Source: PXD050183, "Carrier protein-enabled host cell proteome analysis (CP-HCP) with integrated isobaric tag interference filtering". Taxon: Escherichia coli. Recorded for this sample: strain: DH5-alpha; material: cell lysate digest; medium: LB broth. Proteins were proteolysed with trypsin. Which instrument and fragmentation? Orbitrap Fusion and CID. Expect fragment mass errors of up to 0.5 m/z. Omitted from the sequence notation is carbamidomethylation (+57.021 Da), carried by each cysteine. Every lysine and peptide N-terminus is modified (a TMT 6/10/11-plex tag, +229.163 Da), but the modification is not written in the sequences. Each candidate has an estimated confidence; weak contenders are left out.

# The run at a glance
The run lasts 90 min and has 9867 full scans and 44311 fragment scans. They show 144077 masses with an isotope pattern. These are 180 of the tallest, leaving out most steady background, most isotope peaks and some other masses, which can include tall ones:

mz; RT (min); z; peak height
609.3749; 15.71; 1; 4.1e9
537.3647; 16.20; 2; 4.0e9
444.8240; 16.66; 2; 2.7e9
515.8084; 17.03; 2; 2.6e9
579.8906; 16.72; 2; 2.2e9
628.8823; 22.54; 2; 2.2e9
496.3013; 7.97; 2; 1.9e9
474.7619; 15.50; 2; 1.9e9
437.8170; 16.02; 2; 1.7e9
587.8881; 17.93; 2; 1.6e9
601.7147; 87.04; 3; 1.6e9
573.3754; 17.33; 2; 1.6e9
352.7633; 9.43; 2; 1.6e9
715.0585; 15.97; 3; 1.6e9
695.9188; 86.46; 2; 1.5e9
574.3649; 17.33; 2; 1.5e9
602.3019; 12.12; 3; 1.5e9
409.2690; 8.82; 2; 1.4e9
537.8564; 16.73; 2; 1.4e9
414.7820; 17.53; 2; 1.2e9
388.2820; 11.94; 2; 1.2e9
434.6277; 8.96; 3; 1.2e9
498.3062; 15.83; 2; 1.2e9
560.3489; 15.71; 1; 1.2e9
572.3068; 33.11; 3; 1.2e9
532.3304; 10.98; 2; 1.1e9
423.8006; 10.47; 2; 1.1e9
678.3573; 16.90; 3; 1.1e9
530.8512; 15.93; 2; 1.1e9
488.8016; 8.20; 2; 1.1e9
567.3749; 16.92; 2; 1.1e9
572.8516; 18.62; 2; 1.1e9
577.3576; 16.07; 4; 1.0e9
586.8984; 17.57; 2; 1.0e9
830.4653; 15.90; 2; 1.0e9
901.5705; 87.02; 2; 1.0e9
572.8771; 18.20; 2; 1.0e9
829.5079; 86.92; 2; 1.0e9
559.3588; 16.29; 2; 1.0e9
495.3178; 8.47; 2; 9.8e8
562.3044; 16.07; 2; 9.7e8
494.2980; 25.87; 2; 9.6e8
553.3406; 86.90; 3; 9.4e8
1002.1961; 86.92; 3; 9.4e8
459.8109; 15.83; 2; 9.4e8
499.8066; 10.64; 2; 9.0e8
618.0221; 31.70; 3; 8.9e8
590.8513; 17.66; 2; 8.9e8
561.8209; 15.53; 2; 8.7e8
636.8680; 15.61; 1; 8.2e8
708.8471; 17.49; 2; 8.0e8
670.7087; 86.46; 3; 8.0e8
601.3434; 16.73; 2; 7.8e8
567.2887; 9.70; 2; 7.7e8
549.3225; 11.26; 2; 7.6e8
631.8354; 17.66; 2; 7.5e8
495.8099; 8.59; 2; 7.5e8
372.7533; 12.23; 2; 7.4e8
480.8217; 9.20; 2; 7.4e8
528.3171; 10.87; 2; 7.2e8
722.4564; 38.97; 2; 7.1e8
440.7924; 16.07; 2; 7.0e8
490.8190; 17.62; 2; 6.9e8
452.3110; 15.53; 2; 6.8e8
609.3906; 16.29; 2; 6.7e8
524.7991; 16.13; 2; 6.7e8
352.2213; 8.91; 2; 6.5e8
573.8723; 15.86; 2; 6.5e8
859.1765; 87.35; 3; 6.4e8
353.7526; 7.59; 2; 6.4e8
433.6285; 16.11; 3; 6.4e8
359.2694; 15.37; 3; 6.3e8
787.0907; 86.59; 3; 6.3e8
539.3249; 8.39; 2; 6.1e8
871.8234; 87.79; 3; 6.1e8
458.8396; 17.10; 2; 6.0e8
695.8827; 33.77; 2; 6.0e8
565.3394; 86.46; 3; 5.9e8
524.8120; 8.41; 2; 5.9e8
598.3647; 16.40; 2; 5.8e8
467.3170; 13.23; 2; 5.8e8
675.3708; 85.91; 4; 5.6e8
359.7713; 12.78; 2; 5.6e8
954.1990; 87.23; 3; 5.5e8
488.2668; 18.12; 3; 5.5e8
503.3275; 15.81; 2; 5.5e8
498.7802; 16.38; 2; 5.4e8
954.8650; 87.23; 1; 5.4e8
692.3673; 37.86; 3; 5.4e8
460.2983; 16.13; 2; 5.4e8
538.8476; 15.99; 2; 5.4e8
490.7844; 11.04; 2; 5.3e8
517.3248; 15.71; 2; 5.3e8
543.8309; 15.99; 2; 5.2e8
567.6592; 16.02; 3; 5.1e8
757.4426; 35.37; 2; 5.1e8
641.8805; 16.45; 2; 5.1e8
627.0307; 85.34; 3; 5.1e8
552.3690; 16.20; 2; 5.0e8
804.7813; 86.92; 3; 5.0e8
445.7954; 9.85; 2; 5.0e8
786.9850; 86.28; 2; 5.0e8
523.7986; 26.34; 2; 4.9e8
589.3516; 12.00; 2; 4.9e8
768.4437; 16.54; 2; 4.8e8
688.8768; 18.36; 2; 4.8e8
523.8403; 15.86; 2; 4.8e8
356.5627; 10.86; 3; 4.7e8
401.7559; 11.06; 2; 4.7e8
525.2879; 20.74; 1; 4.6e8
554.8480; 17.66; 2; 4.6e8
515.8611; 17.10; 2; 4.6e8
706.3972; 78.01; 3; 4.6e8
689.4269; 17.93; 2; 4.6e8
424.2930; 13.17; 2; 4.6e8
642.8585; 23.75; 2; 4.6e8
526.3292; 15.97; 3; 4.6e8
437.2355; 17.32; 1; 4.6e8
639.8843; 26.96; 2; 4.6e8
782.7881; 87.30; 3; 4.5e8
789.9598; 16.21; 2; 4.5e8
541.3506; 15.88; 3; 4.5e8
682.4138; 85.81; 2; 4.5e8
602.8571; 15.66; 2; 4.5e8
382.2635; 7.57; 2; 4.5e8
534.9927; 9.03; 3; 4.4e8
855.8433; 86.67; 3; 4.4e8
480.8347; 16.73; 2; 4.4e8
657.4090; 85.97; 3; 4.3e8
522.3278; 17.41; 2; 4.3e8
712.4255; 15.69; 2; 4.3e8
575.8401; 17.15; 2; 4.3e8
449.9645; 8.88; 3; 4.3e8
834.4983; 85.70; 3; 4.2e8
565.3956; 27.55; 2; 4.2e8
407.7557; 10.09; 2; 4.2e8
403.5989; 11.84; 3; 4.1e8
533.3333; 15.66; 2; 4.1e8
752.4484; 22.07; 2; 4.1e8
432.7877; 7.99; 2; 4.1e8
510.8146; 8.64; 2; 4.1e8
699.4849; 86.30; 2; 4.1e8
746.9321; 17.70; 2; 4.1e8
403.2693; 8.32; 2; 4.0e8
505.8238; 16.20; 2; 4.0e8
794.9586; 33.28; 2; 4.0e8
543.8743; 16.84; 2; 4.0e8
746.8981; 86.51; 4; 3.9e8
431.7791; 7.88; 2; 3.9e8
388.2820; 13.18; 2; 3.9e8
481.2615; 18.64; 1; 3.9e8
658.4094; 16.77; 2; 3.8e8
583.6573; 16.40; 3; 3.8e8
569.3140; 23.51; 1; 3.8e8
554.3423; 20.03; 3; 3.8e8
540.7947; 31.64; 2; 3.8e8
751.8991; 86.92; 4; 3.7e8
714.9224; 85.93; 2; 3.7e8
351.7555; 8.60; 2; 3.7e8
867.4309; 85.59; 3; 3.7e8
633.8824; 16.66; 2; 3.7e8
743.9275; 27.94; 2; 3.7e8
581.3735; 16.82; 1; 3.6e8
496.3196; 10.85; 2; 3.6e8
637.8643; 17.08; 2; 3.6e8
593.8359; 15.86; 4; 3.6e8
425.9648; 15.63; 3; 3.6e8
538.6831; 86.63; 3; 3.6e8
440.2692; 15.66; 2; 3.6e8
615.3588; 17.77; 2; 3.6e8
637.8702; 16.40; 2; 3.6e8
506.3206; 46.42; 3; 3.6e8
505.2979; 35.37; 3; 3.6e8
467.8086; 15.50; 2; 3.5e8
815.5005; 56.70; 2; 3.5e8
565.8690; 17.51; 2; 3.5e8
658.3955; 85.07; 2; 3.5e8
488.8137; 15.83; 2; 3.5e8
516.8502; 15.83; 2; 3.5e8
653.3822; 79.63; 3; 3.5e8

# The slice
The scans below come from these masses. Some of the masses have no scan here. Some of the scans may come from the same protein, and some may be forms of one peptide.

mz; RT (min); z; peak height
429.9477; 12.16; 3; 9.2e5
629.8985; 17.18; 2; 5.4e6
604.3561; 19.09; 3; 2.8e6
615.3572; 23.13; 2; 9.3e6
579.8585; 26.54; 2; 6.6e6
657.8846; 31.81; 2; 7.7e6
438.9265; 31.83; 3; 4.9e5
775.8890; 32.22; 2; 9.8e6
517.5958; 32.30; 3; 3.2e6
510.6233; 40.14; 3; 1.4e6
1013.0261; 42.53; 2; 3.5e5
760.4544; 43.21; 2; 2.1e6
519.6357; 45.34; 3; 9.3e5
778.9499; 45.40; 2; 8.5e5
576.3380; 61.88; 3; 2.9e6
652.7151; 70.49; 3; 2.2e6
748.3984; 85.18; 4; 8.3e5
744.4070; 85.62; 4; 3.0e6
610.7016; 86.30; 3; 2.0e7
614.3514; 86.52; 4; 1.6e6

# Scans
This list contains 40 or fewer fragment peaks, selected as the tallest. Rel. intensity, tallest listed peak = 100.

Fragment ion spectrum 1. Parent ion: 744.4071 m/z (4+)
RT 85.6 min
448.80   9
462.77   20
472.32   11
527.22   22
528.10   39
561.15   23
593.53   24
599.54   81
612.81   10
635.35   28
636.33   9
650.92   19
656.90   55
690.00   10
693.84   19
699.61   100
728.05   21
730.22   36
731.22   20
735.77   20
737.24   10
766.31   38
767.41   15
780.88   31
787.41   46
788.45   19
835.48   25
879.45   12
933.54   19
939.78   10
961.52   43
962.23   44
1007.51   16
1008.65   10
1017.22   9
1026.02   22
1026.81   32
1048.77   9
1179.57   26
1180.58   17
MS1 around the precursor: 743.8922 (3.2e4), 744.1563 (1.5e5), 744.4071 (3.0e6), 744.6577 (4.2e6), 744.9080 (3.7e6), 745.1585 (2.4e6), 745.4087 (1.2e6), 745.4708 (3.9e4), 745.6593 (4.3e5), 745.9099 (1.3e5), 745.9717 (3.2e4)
Hits:
1) VIMVDHEGNKVDGDQIMYIIAR (confident)
Matched peaks:
448.80   9 [n/a]
462.77   20 [b6++]
472.32   11 [y4]
527.22   22 [b7++]
528.10   39 [n/a]
561.15   23 [b11+++]
593.53   24 [n/a]
599.54   81 [b12+++]
612.81   10 [b9++]
635.35   28 [y5]
636.33   9 [y5 iso1]
650.92   19 [n/a]
656.90   55 [b14+++]
690.00   10 [n/a]
693.84   19 [n/a]
699.61   100 [b15+++]
728.05   21 [n/a]
730.22   36 [y17+++]
731.22   20 [n/a]
735.77   20 [n/a]
737.24   10 [b16+++]
766.31   38 [y6]
767.41   15 [y6 iso1]
780.88   31 [b17+++]
787.41   46 [b5]
788.45   19 [b5 iso1]
835.48   25 [n/a]
879.45   12 [y7]
933.54   19 [n/a]
939.78   10 [n/a]
961.52   43 [y15++]
962.23   44 [n/a]
1007.51   16 [y8]
1008.65   10 [y8 iso1]
1017.22   9 [y16-H2O++]
1026.02   22 [y16++]
1026.81   32 [n/a]
1048.77   9 [b15++]
1179.57   26 [y10]
1180.58   17 [y10 iso1]

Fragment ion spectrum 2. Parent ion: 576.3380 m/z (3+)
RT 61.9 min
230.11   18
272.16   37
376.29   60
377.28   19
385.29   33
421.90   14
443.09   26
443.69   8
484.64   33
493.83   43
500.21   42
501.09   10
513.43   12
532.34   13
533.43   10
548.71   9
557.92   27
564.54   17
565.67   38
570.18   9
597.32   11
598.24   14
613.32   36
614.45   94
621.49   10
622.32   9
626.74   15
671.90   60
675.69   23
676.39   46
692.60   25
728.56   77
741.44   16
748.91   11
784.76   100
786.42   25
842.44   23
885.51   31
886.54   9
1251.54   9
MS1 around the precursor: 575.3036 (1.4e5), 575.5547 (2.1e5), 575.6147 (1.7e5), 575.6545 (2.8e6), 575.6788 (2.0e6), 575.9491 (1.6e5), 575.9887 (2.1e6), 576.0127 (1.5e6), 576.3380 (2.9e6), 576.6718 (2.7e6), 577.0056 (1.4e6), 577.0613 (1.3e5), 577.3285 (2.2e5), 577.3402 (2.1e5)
Hits:
1) AVITGDVTQIDLPR (confident)
Matched peaks:
230.11   18 [n/a]
272.16   37 [y2]
376.29   60 [n/a]
377.28   19 [n/a]
385.29   33 [y3]
421.90   14 [y7++]
443.09   26 [b7++]
443.69   8 [n/a]
484.64   33 [n/a]
493.83   43 [b8++]
500.21   42 [y4]
501.09   10 [y4 iso1]
513.43   12 [b3]
532.34   13 [n/a]
533.43   10 [n/a]
548.71   9 [n/a]
557.92   27 [b9++]
564.54   17 [n/a]
565.67   38 [n/a]
570.18   9 [n/a]
597.32   11 [n/a]
598.24   14 [n/a]
613.32   36 [y5]
614.45   94 [b10++ or b4]
621.49   10 [n/a]
622.32   9 [n/a]
626.74   15 [n/a]
671.90   60 [b11++]
675.69   23 [n/a]
676.39   46 [n/a]
692.60   25 [n/a]
728.56   77 [b12++]
741.44   16 [y6]
748.91   11 [n/a]
784.76   100 [n/a]
786.42   25 [b6]
842.44   23 [y7]
885.51   31 [b7]
886.54   9 [b7 iso1]
1251.54   9 [n/a]

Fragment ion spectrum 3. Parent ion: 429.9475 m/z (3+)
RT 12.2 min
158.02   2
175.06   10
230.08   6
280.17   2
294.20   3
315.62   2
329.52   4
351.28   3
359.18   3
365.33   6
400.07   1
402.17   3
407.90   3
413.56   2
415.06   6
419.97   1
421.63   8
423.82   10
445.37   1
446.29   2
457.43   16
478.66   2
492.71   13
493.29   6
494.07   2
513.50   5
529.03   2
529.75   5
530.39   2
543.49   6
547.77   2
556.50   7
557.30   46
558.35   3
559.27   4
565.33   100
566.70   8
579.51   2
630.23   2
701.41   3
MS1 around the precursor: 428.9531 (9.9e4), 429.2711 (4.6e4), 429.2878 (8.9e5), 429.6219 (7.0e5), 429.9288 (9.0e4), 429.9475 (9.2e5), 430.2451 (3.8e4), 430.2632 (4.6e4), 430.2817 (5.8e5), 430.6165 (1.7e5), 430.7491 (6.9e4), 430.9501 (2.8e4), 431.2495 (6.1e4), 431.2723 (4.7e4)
Hits:
1) KAALAAER (confident)
Matched peaks:
158.02   2 [n/a]
175.06   10 [y1]
230.08   6 [n/a]
280.17   2 [y5++]
294.20   3 [b1++]
315.62   2 [n/a]
329.52   4 [n/a]
351.28   3 [y7++]
359.18   3 [n/a]
365.33   6 [b3++]
400.07   1 [n/a]
402.17   3 [n/a]
407.90   3 [n/a]
413.56   2 [n/a]
415.06   6 [n/a]
419.97   1 [n/a]
421.63   8 [n/a]
423.82   10 [precursor-H2O+++]
445.37   1 [n/a]
446.29   2 [n/a]
457.43   16 [b5++]
478.66   2 [n/a]
492.71   13 [b6++]
493.29   6 [n/a]
494.07   2 [n/a]
513.50   5 [n/a]
529.03   2 [n/a]
529.75   5 [n/a]
530.39   2 [n/a]
543.49   6 [n/a]
547.77   2 [n/a]
556.50   7 [n/a]
557.30   46 [b7++]
558.35   3 [n/a]
559.27   4 [y5]
565.33   100 [n/a]
566.70   8 [n/a]
579.51   2 [n/a]
630.23   2 [n/a]
701.41   3 [n/a]

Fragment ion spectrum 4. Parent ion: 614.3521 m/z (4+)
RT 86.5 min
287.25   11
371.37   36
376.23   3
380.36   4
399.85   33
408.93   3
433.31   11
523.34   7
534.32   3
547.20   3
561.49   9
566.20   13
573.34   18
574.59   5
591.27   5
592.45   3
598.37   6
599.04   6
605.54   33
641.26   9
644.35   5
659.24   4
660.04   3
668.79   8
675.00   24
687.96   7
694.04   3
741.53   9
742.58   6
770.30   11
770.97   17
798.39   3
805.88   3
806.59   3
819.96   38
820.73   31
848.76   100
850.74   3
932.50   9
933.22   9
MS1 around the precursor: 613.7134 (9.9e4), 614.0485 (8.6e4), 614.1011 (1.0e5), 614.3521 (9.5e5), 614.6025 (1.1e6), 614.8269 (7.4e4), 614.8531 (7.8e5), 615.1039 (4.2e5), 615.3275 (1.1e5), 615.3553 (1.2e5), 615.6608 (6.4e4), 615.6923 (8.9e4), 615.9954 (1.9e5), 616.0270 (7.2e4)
Hits:
1) IANILDHDITFGVGPAGTGK (confident)
Matched peaks:
287.25   11 [n/a]
371.37   36 [n/a]
376.23   3 [y1]
380.36   4 [y6++]
399.85   33 [n/a]
408.93   3 [n/a]
433.31   11 [y2]
523.34   7 [n/a]
534.32   3 [y3]
547.20   3 [n/a]
561.49   9 [b8++]
566.20   13 [n/a]
573.34   18 [y4-H2O]
574.59   5 [n/a]
591.27   5 [y4]
592.45   3 [n/a]
598.37   6 [n/a]
599.04   6 [n/a]
605.54   33 [y16+++]
641.26   9 [b4]
644.35   5 [y5-H2O]
659.24   4 [n/a]
660.04   3 [n/a]
668.79   8 [b10++]
675.00   24 [n/a]
687.96   7 [n/a]
694.04   3 [n/a]
741.53   9 [n/a]
742.58   6 [n/a]
770.30   11 [b12++]
770.97   17 [n/a]
798.39   3 [y7-H2O]
805.88   3 [n/a]
806.59   3 [n/a]
819.96   38 [b13++]
820.73   31 [n/a]
848.76   100 [b14++]
850.74   3 [n/a]
932.50   9 [b16++]
933.22   9 [n/a]

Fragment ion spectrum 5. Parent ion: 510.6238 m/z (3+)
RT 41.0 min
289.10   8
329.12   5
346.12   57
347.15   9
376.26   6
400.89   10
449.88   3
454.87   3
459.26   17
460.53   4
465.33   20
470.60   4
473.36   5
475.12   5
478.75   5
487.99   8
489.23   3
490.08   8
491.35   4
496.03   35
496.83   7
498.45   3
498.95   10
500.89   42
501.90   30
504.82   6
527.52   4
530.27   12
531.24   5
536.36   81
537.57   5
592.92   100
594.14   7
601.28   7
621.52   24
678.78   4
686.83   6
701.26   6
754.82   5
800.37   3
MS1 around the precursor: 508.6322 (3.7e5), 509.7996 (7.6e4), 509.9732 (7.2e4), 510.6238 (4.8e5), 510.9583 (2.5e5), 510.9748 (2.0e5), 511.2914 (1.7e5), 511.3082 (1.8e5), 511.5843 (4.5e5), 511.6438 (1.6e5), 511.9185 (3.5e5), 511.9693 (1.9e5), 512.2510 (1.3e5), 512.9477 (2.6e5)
Hits:
1) AVTAEVEAALGNR (confident)
Matched peaks:
289.10   8 [y2]
329.12   5 [y3-NH3]
346.12   57 [y3]
347.15   9 [n/a]
376.26   6 [n/a]
400.89   10 [b6++]
449.88   3 [n/a]
454.87   3 [n/a]
459.26   17 [y4]
460.53   4 [n/a]
465.33   20 [b7++]
470.60   4 [n/a]
473.36   5 [a3]
475.12   5 [n/a]
478.75   5 [n/a]
487.99   8 [n/a]
489.23   3 [n/a]
490.08   8 [n/a]
491.35   4 [n/a]
496.03   35 [n/a]
496.83   7 [n/a]
498.45   3 [n/a]
498.95   10 [n/a]
500.89   42 [b8++]
501.90   30 [n/a]
504.82   6 [n/a]
527.52   4 [n/a]
530.27   12 [y5]
531.24   5 [y5 iso1]
536.36   81 [b9++]
537.57   5 [n/a]
592.92   100 [b10++]
594.14   7 [n/a]
601.28   7 [y6]
621.52   24 [b11++]
678.78   4 [n/a]
686.83   6 [n/a]
701.26   6 [b5]
754.82   5 [n/a]
800.37   3 [b6]

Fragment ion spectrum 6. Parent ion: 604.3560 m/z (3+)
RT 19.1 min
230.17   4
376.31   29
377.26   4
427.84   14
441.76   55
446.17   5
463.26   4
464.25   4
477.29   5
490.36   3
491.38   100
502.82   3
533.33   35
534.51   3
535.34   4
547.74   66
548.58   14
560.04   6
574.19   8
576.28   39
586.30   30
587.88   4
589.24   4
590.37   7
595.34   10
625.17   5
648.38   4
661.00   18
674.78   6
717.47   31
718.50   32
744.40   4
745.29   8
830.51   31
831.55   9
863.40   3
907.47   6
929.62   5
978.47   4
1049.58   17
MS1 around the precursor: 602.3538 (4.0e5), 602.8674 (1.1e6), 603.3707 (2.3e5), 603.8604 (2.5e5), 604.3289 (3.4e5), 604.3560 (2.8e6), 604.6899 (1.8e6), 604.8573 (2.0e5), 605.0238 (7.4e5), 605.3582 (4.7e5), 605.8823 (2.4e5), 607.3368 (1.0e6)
Hits:
1) GAENSGHVILLDK (confident)
Matched peaks:
230.17   4 [n/a]
376.31   29 [y1]
377.26   4 [y1 iso1]
427.84   14 [n/a]
441.76   55 [b7++]
446.17   5 [n/a]
463.26   4 [n/a]
464.25   4 [n/a]
477.29   5 [n/a]
490.36   3 [n/a]
491.38   100 [y2 or b8++]
502.82   3 [n/a]
533.33   35 [n/a]
534.51   3 [n/a]
535.34   4 [n/a]
547.74   66 [b9++]
548.58   14 [n/a]
560.04   6 [n/a]
574.19   8 [n/a]
576.28   39 [n/a]
586.30   30 [y3-H2O]
587.88   4 [n/a]
589.24   4 [n/a]
590.37   7 [n/a]
595.34   10 [b10-H2O++]
625.17   5 [n/a]
648.38   4 [n/a]
661.00   18 [b11++]
674.78   6 [n/a]
717.47   31 [y4]
718.50   32 [b12++]
744.40   4 [n/a]
745.29   8 [b6]
830.51   31 [y5]
831.55   9 [y5 iso1]
863.40   3 [n/a]
907.47   6 [n/a]
929.62   5 [y6]
978.47   4 [n/a]
1049.58   17 [y7-NH3]

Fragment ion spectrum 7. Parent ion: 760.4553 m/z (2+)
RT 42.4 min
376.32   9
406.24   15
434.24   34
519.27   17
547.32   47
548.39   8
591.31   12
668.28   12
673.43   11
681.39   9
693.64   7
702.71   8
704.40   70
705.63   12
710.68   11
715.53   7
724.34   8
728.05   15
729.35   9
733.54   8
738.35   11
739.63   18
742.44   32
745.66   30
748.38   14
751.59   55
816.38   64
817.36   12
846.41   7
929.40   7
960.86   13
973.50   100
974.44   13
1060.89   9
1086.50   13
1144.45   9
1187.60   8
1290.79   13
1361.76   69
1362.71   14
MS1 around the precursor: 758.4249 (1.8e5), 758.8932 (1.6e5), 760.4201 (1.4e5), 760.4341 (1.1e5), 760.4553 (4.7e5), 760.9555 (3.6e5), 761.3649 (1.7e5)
Hits:
1) GFLPGDLSQK (confident)
Matched peaks:
376.32   9 [y1]
406.24   15 [a2]
434.24   34 [b2]
519.27   17 [a3]
547.32   47 [b3]
548.39   8 [b3 iso1]
591.31   12 [y3]
668.28   12 [n/a]
673.43   11 [n/a]
681.39   9 [n/a]
693.64   7 [n/a]
702.71   8 [n/a]
704.40   70 [y4]
705.63   12 [n/a]
710.68   11 [n/a]
715.53   7 [n/a]
724.34   8 [n/a]
728.05   15 [n/a]
729.35   9 [n/a]
733.54   8 [n/a]
738.35   11 [n/a]
739.63   18 [n/a]
742.44   32 [n/a]
745.66   30 [n/a]
748.38   14 [n/a]
751.59   55 [precursor-H2O++]
816.38   64 [b6]
817.36   12 [b6 iso1]
846.41   7 [n/a]
929.40   7 [b7]
960.86   13 [n/a]
973.50   100 [y7]
974.44   13 [y7 iso1]
1060.89   9 [n/a]
1086.50   13 [y8]
1144.45   9 [b9]
1187.60   8 [n/a]
1290.79   13 [n/a]
1361.76   69 [n/a]
1362.71   14 [n/a]

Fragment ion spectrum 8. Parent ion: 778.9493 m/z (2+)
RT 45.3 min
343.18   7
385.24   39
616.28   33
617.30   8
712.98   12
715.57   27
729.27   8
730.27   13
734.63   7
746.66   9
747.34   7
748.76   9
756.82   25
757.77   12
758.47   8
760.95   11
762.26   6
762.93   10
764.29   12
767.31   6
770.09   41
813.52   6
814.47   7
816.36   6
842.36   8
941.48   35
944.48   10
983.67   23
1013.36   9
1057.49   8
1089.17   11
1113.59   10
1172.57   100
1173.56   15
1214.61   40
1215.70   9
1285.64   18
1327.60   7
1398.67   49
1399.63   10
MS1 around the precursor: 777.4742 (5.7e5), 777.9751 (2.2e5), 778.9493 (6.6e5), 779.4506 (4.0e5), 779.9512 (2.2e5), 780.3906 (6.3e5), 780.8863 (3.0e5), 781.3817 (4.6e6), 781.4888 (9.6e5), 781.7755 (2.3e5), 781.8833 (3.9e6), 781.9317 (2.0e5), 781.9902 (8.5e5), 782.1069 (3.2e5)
Compared with scan 2, this peptide measures about 170.11 Da lighter. The peaks in common include that scan's y3 and y7. Shifted by that mass: scan 2's b3 to 343.18 (b1 here), b6 to 616.28 (b4 here), b7 to 715.57 (b5 here).
Hits:
1) ITGDVTQIDLPR (confident)
Matched peaks:
343.18   7 [b1]
385.24   39 [y3]
616.28   33 [b4]
617.30   8 [b4 iso1]
712.98   12 [n/a]
715.57   27 [b5]
729.27   8 [n/a]
730.27   13 [n/a]
734.63   7 [n/a]
746.66   9 [n/a]
747.34   7 [n/a]
748.76   9 [n/a]
756.82   25 [n/a]
757.77   12 [n/a]
758.47   8 [n/a]
760.95   11 [n/a]
762.26   6 [n/a]
762.93   10 [n/a]
764.29   12 [n/a]
767.31   6 [n/a]
770.09   41 [precursor-H2O++]
813.52   6 [n/a]
814.47   7 [n/a]
816.36   6 [b6]
842.36   8 [y7]
941.48   35 [y8]
944.48   10 [b7]
983.67   23 [n/a]
1013.36   9 [n/a]
1057.49   8 [b8]
1089.17   11 [n/a]
1113.59   10 [y10]
1172.57   100 [b9]
1173.56   15 [b9 iso1]
1214.61   40 [y11]
1215.70   9 [y11 iso1]
1285.64   18 [b10]
1327.60   7 [n/a]
1398.67   49 [n/a]
1399.63   10 [n/a]

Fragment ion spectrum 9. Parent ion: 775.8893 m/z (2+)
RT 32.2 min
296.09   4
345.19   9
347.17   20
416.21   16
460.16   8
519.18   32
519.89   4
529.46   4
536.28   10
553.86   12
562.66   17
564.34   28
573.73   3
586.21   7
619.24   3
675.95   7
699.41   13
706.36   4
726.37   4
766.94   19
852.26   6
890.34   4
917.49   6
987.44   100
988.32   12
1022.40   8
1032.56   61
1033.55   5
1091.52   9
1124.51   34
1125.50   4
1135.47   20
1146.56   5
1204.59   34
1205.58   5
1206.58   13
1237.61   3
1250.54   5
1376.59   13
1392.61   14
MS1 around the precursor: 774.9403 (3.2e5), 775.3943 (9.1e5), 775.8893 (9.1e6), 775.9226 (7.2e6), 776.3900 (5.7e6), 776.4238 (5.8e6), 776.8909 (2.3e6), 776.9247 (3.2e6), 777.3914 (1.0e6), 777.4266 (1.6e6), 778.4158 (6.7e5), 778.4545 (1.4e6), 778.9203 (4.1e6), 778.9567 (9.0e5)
Hits:
1) ADLGIAFDGDGDR (confident)
Matched peaks:
296.09   4 [n/a]
345.19   9 [n/a]
347.17   20 [y3]
416.21   16 [b2]
460.16   8 [n/a]
519.18   32 [y5]
519.89   4 [n/a]
529.46   4 [b3]
536.28   10 [n/a]
553.86   12 [n/a]
562.66   17 [n/a]
564.34   28 [n/a]
573.73   3 [n/a]
586.21   7 [b4]
619.24   3 [n/a]
675.95   7 [n/a]
699.41   13 [b5]
706.36   4 [n/a]
726.37   4 [n/a]
766.94   19 [precursor-H2O++]
852.26   6 [y8]
890.34   4 [n/a]
917.49   6 [b7]
987.44   100 [n/a]
988.32   12 [n/a]
1022.40   8 [y10]
1032.56   61 [b8]
1033.55   5 [b8 iso1]
1091.52   9 [n/a]
1124.51   34 [n/a]
1125.50   4 [n/a]
1135.47   20 [y11]
1146.56   5 [n/a]
1204.59   34 [b10]
1205.58   5 [b10 iso1]
1206.58   13 [n/a]
1237.61   3 [n/a]
1250.54   5 [y12]
1376.59   13 [b12]
1392.61   14 [n/a]

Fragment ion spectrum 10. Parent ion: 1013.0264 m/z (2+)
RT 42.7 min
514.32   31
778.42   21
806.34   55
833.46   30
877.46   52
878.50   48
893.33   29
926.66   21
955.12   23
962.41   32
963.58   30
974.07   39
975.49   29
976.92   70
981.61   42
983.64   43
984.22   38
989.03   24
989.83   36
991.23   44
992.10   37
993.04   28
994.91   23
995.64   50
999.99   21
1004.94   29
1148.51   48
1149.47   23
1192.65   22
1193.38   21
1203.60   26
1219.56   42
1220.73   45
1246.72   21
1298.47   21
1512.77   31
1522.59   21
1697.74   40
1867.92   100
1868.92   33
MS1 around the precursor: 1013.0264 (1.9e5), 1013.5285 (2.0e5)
Hits:
1) VNAYEAWEEAEQK (leaning)
Matched peaks:
514.32   31 [b3]
778.42   21 [a5]
806.34   55 [b5]
833.46   30 [y5]
877.46   52 [b6]
878.50   48 [n/a]
893.33   29 [n/a]
926.66   21 [n/a]
955.12   23 [n/a]
962.41   32 [y6]
963.58   30 [n/a]
974.07   39 [n/a]
975.49   29 [n/a]
976.92   70 [n/a]
981.61   42 [n/a]
983.64   43 [n/a]
984.22   38 [n/a]
989.03   24 [n/a]
989.83   36 [n/a]
991.23   44 [n/a]
992.10   37 [n/a]
993.04   28 [n/a]
994.91   23 [n/a]
995.64   50 [n/a]
999.99   21 [n/a]
1004.94   29 [precursor-NH3++]
1148.51   48 [y7]
1149.47   23 [y7 iso1]
1192.65   22 [b8]
1193.38   21 [n/a]
1203.60   26 [n/a]
1219.56   42 [y8]
1220.73   45 [n/a]
1246.72   21 [n/a]
1298.47   21 [n/a]
1512.77   31 [n/a]
1522.59   21 [n/a]
1697.74   40 [n/a]
1867.92   100 [n/a]
1868.92   33 [n/a]

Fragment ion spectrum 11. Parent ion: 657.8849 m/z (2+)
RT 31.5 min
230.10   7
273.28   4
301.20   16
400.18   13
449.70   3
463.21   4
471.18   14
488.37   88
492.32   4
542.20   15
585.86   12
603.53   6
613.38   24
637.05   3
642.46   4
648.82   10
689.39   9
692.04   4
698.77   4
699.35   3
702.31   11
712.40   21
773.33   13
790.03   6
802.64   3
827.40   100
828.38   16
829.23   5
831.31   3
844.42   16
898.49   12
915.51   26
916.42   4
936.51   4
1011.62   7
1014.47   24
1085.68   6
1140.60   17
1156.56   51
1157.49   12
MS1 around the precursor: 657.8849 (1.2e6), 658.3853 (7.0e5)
Hits:
1) AVAAAVDALER (confident)
Matched peaks:
230.10   7 [n/a]
273.28   4 [a1]
301.20   16 [b1]
400.18   13 [b2 or y3-NH3]
449.70   3 [n/a]
463.21   4 [n/a]
471.18   14 [b3 or y4-NH3]
488.37   88 [y4]
492.32   4 [n/a]
542.20   15 [b4]
585.86   12 [n/a]
603.53   6 [n/a]
613.38   24 [b5]
637.05   3 [n/a]
642.46   4 [n/a]
648.82   10 [precursor-H2O++]
689.39   9 [n/a]
692.04   4 [n/a]
698.77   4 [n/a]
699.35   3 [n/a]
702.31   11 [y6]
712.40   21 [b6]
773.33   13 [y7]
790.03   6 [n/a]
802.64   3 [n/a]
827.40   100 [b7]
828.38   16 [b7 iso1]
829.23   5 [n/a]
831.31   3 [n/a]
844.42   16 [y8]
898.49   12 [b8]
915.51   26 [y9]
916.42   4 [y9 iso1]
936.51   4 [n/a]
1011.62   7 [b9]
1014.47   24 [y10]
1085.68   6 [n/a]
1140.60   17 [b10]
1156.56   51 [n/a]
1157.49   12 [n/a]

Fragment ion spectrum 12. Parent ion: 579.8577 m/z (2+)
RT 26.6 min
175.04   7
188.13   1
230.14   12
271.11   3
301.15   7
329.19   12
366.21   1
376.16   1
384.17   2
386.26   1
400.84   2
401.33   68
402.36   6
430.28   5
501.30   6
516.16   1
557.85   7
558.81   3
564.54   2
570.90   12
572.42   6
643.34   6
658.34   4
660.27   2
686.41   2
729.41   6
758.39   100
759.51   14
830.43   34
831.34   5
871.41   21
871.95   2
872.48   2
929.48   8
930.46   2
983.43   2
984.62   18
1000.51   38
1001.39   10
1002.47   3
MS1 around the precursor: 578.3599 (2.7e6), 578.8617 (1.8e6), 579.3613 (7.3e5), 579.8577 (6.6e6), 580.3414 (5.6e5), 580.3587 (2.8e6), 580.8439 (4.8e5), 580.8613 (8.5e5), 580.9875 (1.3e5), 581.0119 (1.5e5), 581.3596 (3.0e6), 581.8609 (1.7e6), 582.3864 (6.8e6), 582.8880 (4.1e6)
Hits:
1) VTAAADILR (confident)
Matched peaks:
175.04   7 [y1]
188.13   1 [n/a]
230.14   12 [n/a]
271.11   3 [y2-NH3]
301.15   7 [a1]
329.19   12 [b1]
366.21   1 [n/a]
376.16   1 [n/a]
384.17   2 [n/a]
386.26   1 [n/a]
400.84   2 [n/a]
401.33   68 [y3]
402.36   6 [n/a]
430.28   5 [b2]
501.30   6 [b3]
516.16   1 [n/a]
557.85   7 [n/a]
558.81   3 [n/a]
564.54   2 [n/a]
570.90   12 [precursor-H2O++]
572.42   6 [b4]
643.34   6 [b5]
658.34   4 [y6]
660.27   2 [n/a]
686.41   2 [n/a]
729.41   6 [y7]
758.39   100 [b6]
759.51   14 [b6 iso1]
830.43   34 [y8]
831.34   5 [y8 iso1]
871.41   21 [b7]
871.95   2 [n/a]
872.48   2 [n/a]
929.48   8 [n/a]
930.46   2 [n/a]
983.43   2 [n/a]
984.62   18 [b8]
1000.51   38 [n/a]
1001.39   10 [n/a]
1002.47   3 [n/a]

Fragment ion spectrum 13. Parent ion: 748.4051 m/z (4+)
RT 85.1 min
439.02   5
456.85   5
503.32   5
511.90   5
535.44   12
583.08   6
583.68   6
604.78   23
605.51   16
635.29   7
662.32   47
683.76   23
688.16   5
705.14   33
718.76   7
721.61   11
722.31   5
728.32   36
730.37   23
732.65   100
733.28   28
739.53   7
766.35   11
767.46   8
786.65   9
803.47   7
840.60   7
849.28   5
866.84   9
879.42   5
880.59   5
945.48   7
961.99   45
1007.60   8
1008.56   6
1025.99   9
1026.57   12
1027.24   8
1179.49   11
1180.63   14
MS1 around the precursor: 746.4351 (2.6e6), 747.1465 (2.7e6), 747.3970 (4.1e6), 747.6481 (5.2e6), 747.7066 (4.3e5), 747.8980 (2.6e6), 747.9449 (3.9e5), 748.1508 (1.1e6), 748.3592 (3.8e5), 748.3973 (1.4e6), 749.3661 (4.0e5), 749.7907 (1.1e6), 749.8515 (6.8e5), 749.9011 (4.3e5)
Relative to scan 1, the neutral mass is about 15.99 Da heavier. Recurring here: scan 1's y5, y6, y7, y8, y10, y15++, y16++ and y17+++. Shifted by that mass, divided by the ion's charge: that scan's b5 to 803.47, b7++ to 535.44, b12+++ to 604.78, b14+++ to 662.32, b15+++ to 705.14.
Hits:
1) VIM(ox)VDHEGNKVDGDQIMYIIAR (confident)
Matched peaks:
439.02   5 [n/a]
456.85   5 [n/a]
503.32   5 [n/a]
511.90   5 [n/a]
535.44   12 [b7++]
583.08   6 [n/a]
583.68   6 [n/a]
604.78   23 [b12+++]
605.51   16 [n/a]
635.29   7 [y5]
662.32   47 [b14+++]
683.76   23 [n/a]
688.16   5 [n/a]
705.14   33 [b15+++]
718.76   7 [n/a]
721.61   11 [n/a]
722.31   5 [n/a]
728.32   36 [n/a]
730.37   23 [y17+++]
732.65   100 [n/a]
733.28   28 [n/a]
739.53   7 [n/a]
766.35   11 [y6]
767.46   8 [n/a]
786.65   9 [n/a]
803.47   7 [b5]
840.60   7 [n/a]
849.28   5 [n/a]
866.84   9 [y13-H2O++]
879.42   5 [y7]
880.59   5 [n/a]
945.48   7 [n/a]
961.99   45 [y15++]
1007.60   8 [y8]
1008.56   6 [n/a]
1025.99   9 [y16++]
1026.57   12 [n/a]
1027.24   8 [n/a]
1179.49   11 [y10]
1180.63   14 [n/a]

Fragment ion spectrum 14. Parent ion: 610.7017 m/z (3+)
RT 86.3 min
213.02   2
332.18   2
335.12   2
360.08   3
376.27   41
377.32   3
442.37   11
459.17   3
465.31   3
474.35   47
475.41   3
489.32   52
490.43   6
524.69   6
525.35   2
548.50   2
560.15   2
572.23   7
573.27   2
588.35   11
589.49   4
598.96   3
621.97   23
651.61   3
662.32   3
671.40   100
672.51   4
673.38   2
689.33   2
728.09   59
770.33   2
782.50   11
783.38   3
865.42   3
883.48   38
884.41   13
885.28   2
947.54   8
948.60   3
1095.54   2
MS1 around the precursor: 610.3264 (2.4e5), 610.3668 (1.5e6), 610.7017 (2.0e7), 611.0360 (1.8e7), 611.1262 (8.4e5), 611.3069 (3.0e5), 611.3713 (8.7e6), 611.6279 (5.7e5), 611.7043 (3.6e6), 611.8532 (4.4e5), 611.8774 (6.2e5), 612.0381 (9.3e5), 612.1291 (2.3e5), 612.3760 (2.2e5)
Hits:
1) VGDAPITPDFVLK (confident)
Matched peaks:
213.02   2 [n/a]
332.18   2 [n/a]
335.12   2 [n/a]
360.08   3 [n/a]
376.27   41 [y1]
377.32   3 [y1 iso1]
442.37   11 [b7++]
459.17   3 [n/a]
465.31   3 [y6-H2O++]
474.35   47 [y6++]
475.41   3 [n/a]
489.32   52 [y2]
490.43   6 [y2 iso1]
524.69   6 [y7++]
525.35   2 [n/a]
548.50   2 [b9++]
560.15   2 [n/a]
572.23   7 [b4]
573.27   2 [b4 iso1]
588.35   11 [y3]
589.49   4 [y3 iso1]
598.96   3 [n/a]
621.97   23 [b10++]
651.61   3 [n/a]
662.32   3 [b11-H2O++]
671.40   100 [b11++]
672.51   4 [n/a]
673.38   2 [n/a]
689.33   2 [n/a]
728.09   59 [b12++]
770.33   2 [n/a]
782.50   11 [b6]
783.38   3 [b6 iso1]
865.42   3 [b7-H2O]
883.48   38 [b7]
884.41   13 [b7 iso1]
885.28   2 [n/a]
947.54   8 [y6]
948.60   3 [y6 iso1]
1095.54   2 [b9]

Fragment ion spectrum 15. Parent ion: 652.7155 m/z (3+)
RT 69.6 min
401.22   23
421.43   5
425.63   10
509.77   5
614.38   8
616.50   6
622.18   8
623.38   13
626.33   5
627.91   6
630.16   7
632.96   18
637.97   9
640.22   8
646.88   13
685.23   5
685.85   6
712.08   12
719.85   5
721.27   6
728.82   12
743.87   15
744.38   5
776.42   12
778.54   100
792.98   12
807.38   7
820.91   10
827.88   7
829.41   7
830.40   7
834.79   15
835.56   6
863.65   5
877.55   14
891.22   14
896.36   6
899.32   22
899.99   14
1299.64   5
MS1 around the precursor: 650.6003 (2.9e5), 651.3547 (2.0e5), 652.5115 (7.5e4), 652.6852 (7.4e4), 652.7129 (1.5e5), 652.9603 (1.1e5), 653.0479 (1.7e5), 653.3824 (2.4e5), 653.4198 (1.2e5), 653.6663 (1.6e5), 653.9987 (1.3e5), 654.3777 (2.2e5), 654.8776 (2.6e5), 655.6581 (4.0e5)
Hits:
1) LTGRPICVTAAADILR (confident)
Matched peaks:
401.22   23 [y3]
421.43   5 [n/a]
425.63   10 [n/a]
509.77   5 [n/a]
614.38   8 [b9++]
616.50   6 [n/a]
622.18   8 [n/a]
623.38   13 [n/a]
626.33   5 [n/a]
627.91   6 [n/a]
630.16   7 [n/a]
632.96   18 [n/a]
637.97   9 [n/a]
640.22   8 [n/a]
646.88   13 [precursor-H2O+++]
685.23   5 [n/a]
685.85   6 [n/a]
712.08   12 [b12-H2O++]
719.85   5 [n/a]
721.27   6 [n/a]
728.82   12 [y13++]
743.87   15 [n/a]
744.38   5 [n/a]
776.42   12 [n/a]
778.54   100 [b13++]
792.98   12 [n/a]
807.38   7 [y15++]
820.91   10 [n/a]
827.88   7 [n/a]
829.41   7 [n/a]
830.40   7 [y8]
834.79   15 [b14++]
835.56   6 [n/a]
863.65   5 [n/a]
877.55   14 [n/a]
891.22   14 [n/a]
896.36   6 [n/a]
899.32   22 [n/a]
899.99   14 [n/a]
1299.64   5 [y12]

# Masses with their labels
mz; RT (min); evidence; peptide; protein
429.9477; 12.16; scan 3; KAALAAER; ybeZ
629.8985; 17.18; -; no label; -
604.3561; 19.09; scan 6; GAENSGHVILLDK; glmM
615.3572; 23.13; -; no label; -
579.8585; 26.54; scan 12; VTAAADILR; ybeZ
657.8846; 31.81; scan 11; AVAAAVDALER; ybeZ
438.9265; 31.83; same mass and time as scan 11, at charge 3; AVAAAVDALER; ybeZ
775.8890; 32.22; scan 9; ADLGIAFDGDGDR; glmM
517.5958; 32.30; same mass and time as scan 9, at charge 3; ADLGIAFDGDGDR; glmM
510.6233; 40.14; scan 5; AVTAEVEAALGNR; glmM
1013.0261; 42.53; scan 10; VNAYEAWEEAEQK (uncertain); ybeZ, if the peptide is right
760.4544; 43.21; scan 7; GFLPGDLSQK; ybeZ
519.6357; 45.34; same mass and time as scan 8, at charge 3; ITGDVTQIDLPR; ybeZ
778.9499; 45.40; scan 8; ITGDVTQIDLPR; ybeZ
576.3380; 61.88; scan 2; AVITGDVTQIDLPR; ybeZ
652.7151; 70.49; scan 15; LTGRPICVTAAADILR; ybeZ
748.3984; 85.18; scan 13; VIM(ox)VDHEGNKVDGDQIMYIIAR; glmM
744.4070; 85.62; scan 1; VIMVDHEGNKVDGDQIMYIIAR; glmM
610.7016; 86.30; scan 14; VGDAPITPDFVLK; glmM
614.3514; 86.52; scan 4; IANILDHDITFGVGPAGTGK; ybeZ

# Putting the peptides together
- Scans 1, 5, 6, 9, 13 and 14: 5 peptides of Phosphoglucosamine mutase (glmM, P31120). These scans cover residues 16-28, 234-268, 323-335 and 393-405 of its 445 residues.
- Scans 2, 3, 4, 7, 8, 11, 12 and 15: 8 peptides of PhoH-like protein (ybeZ, P0A9K5). These scans cover residues 49-64, 129-148, 152-162, 182-191, 265-278 and 331-338 of its 346 residues. Scan 10 may belong here too.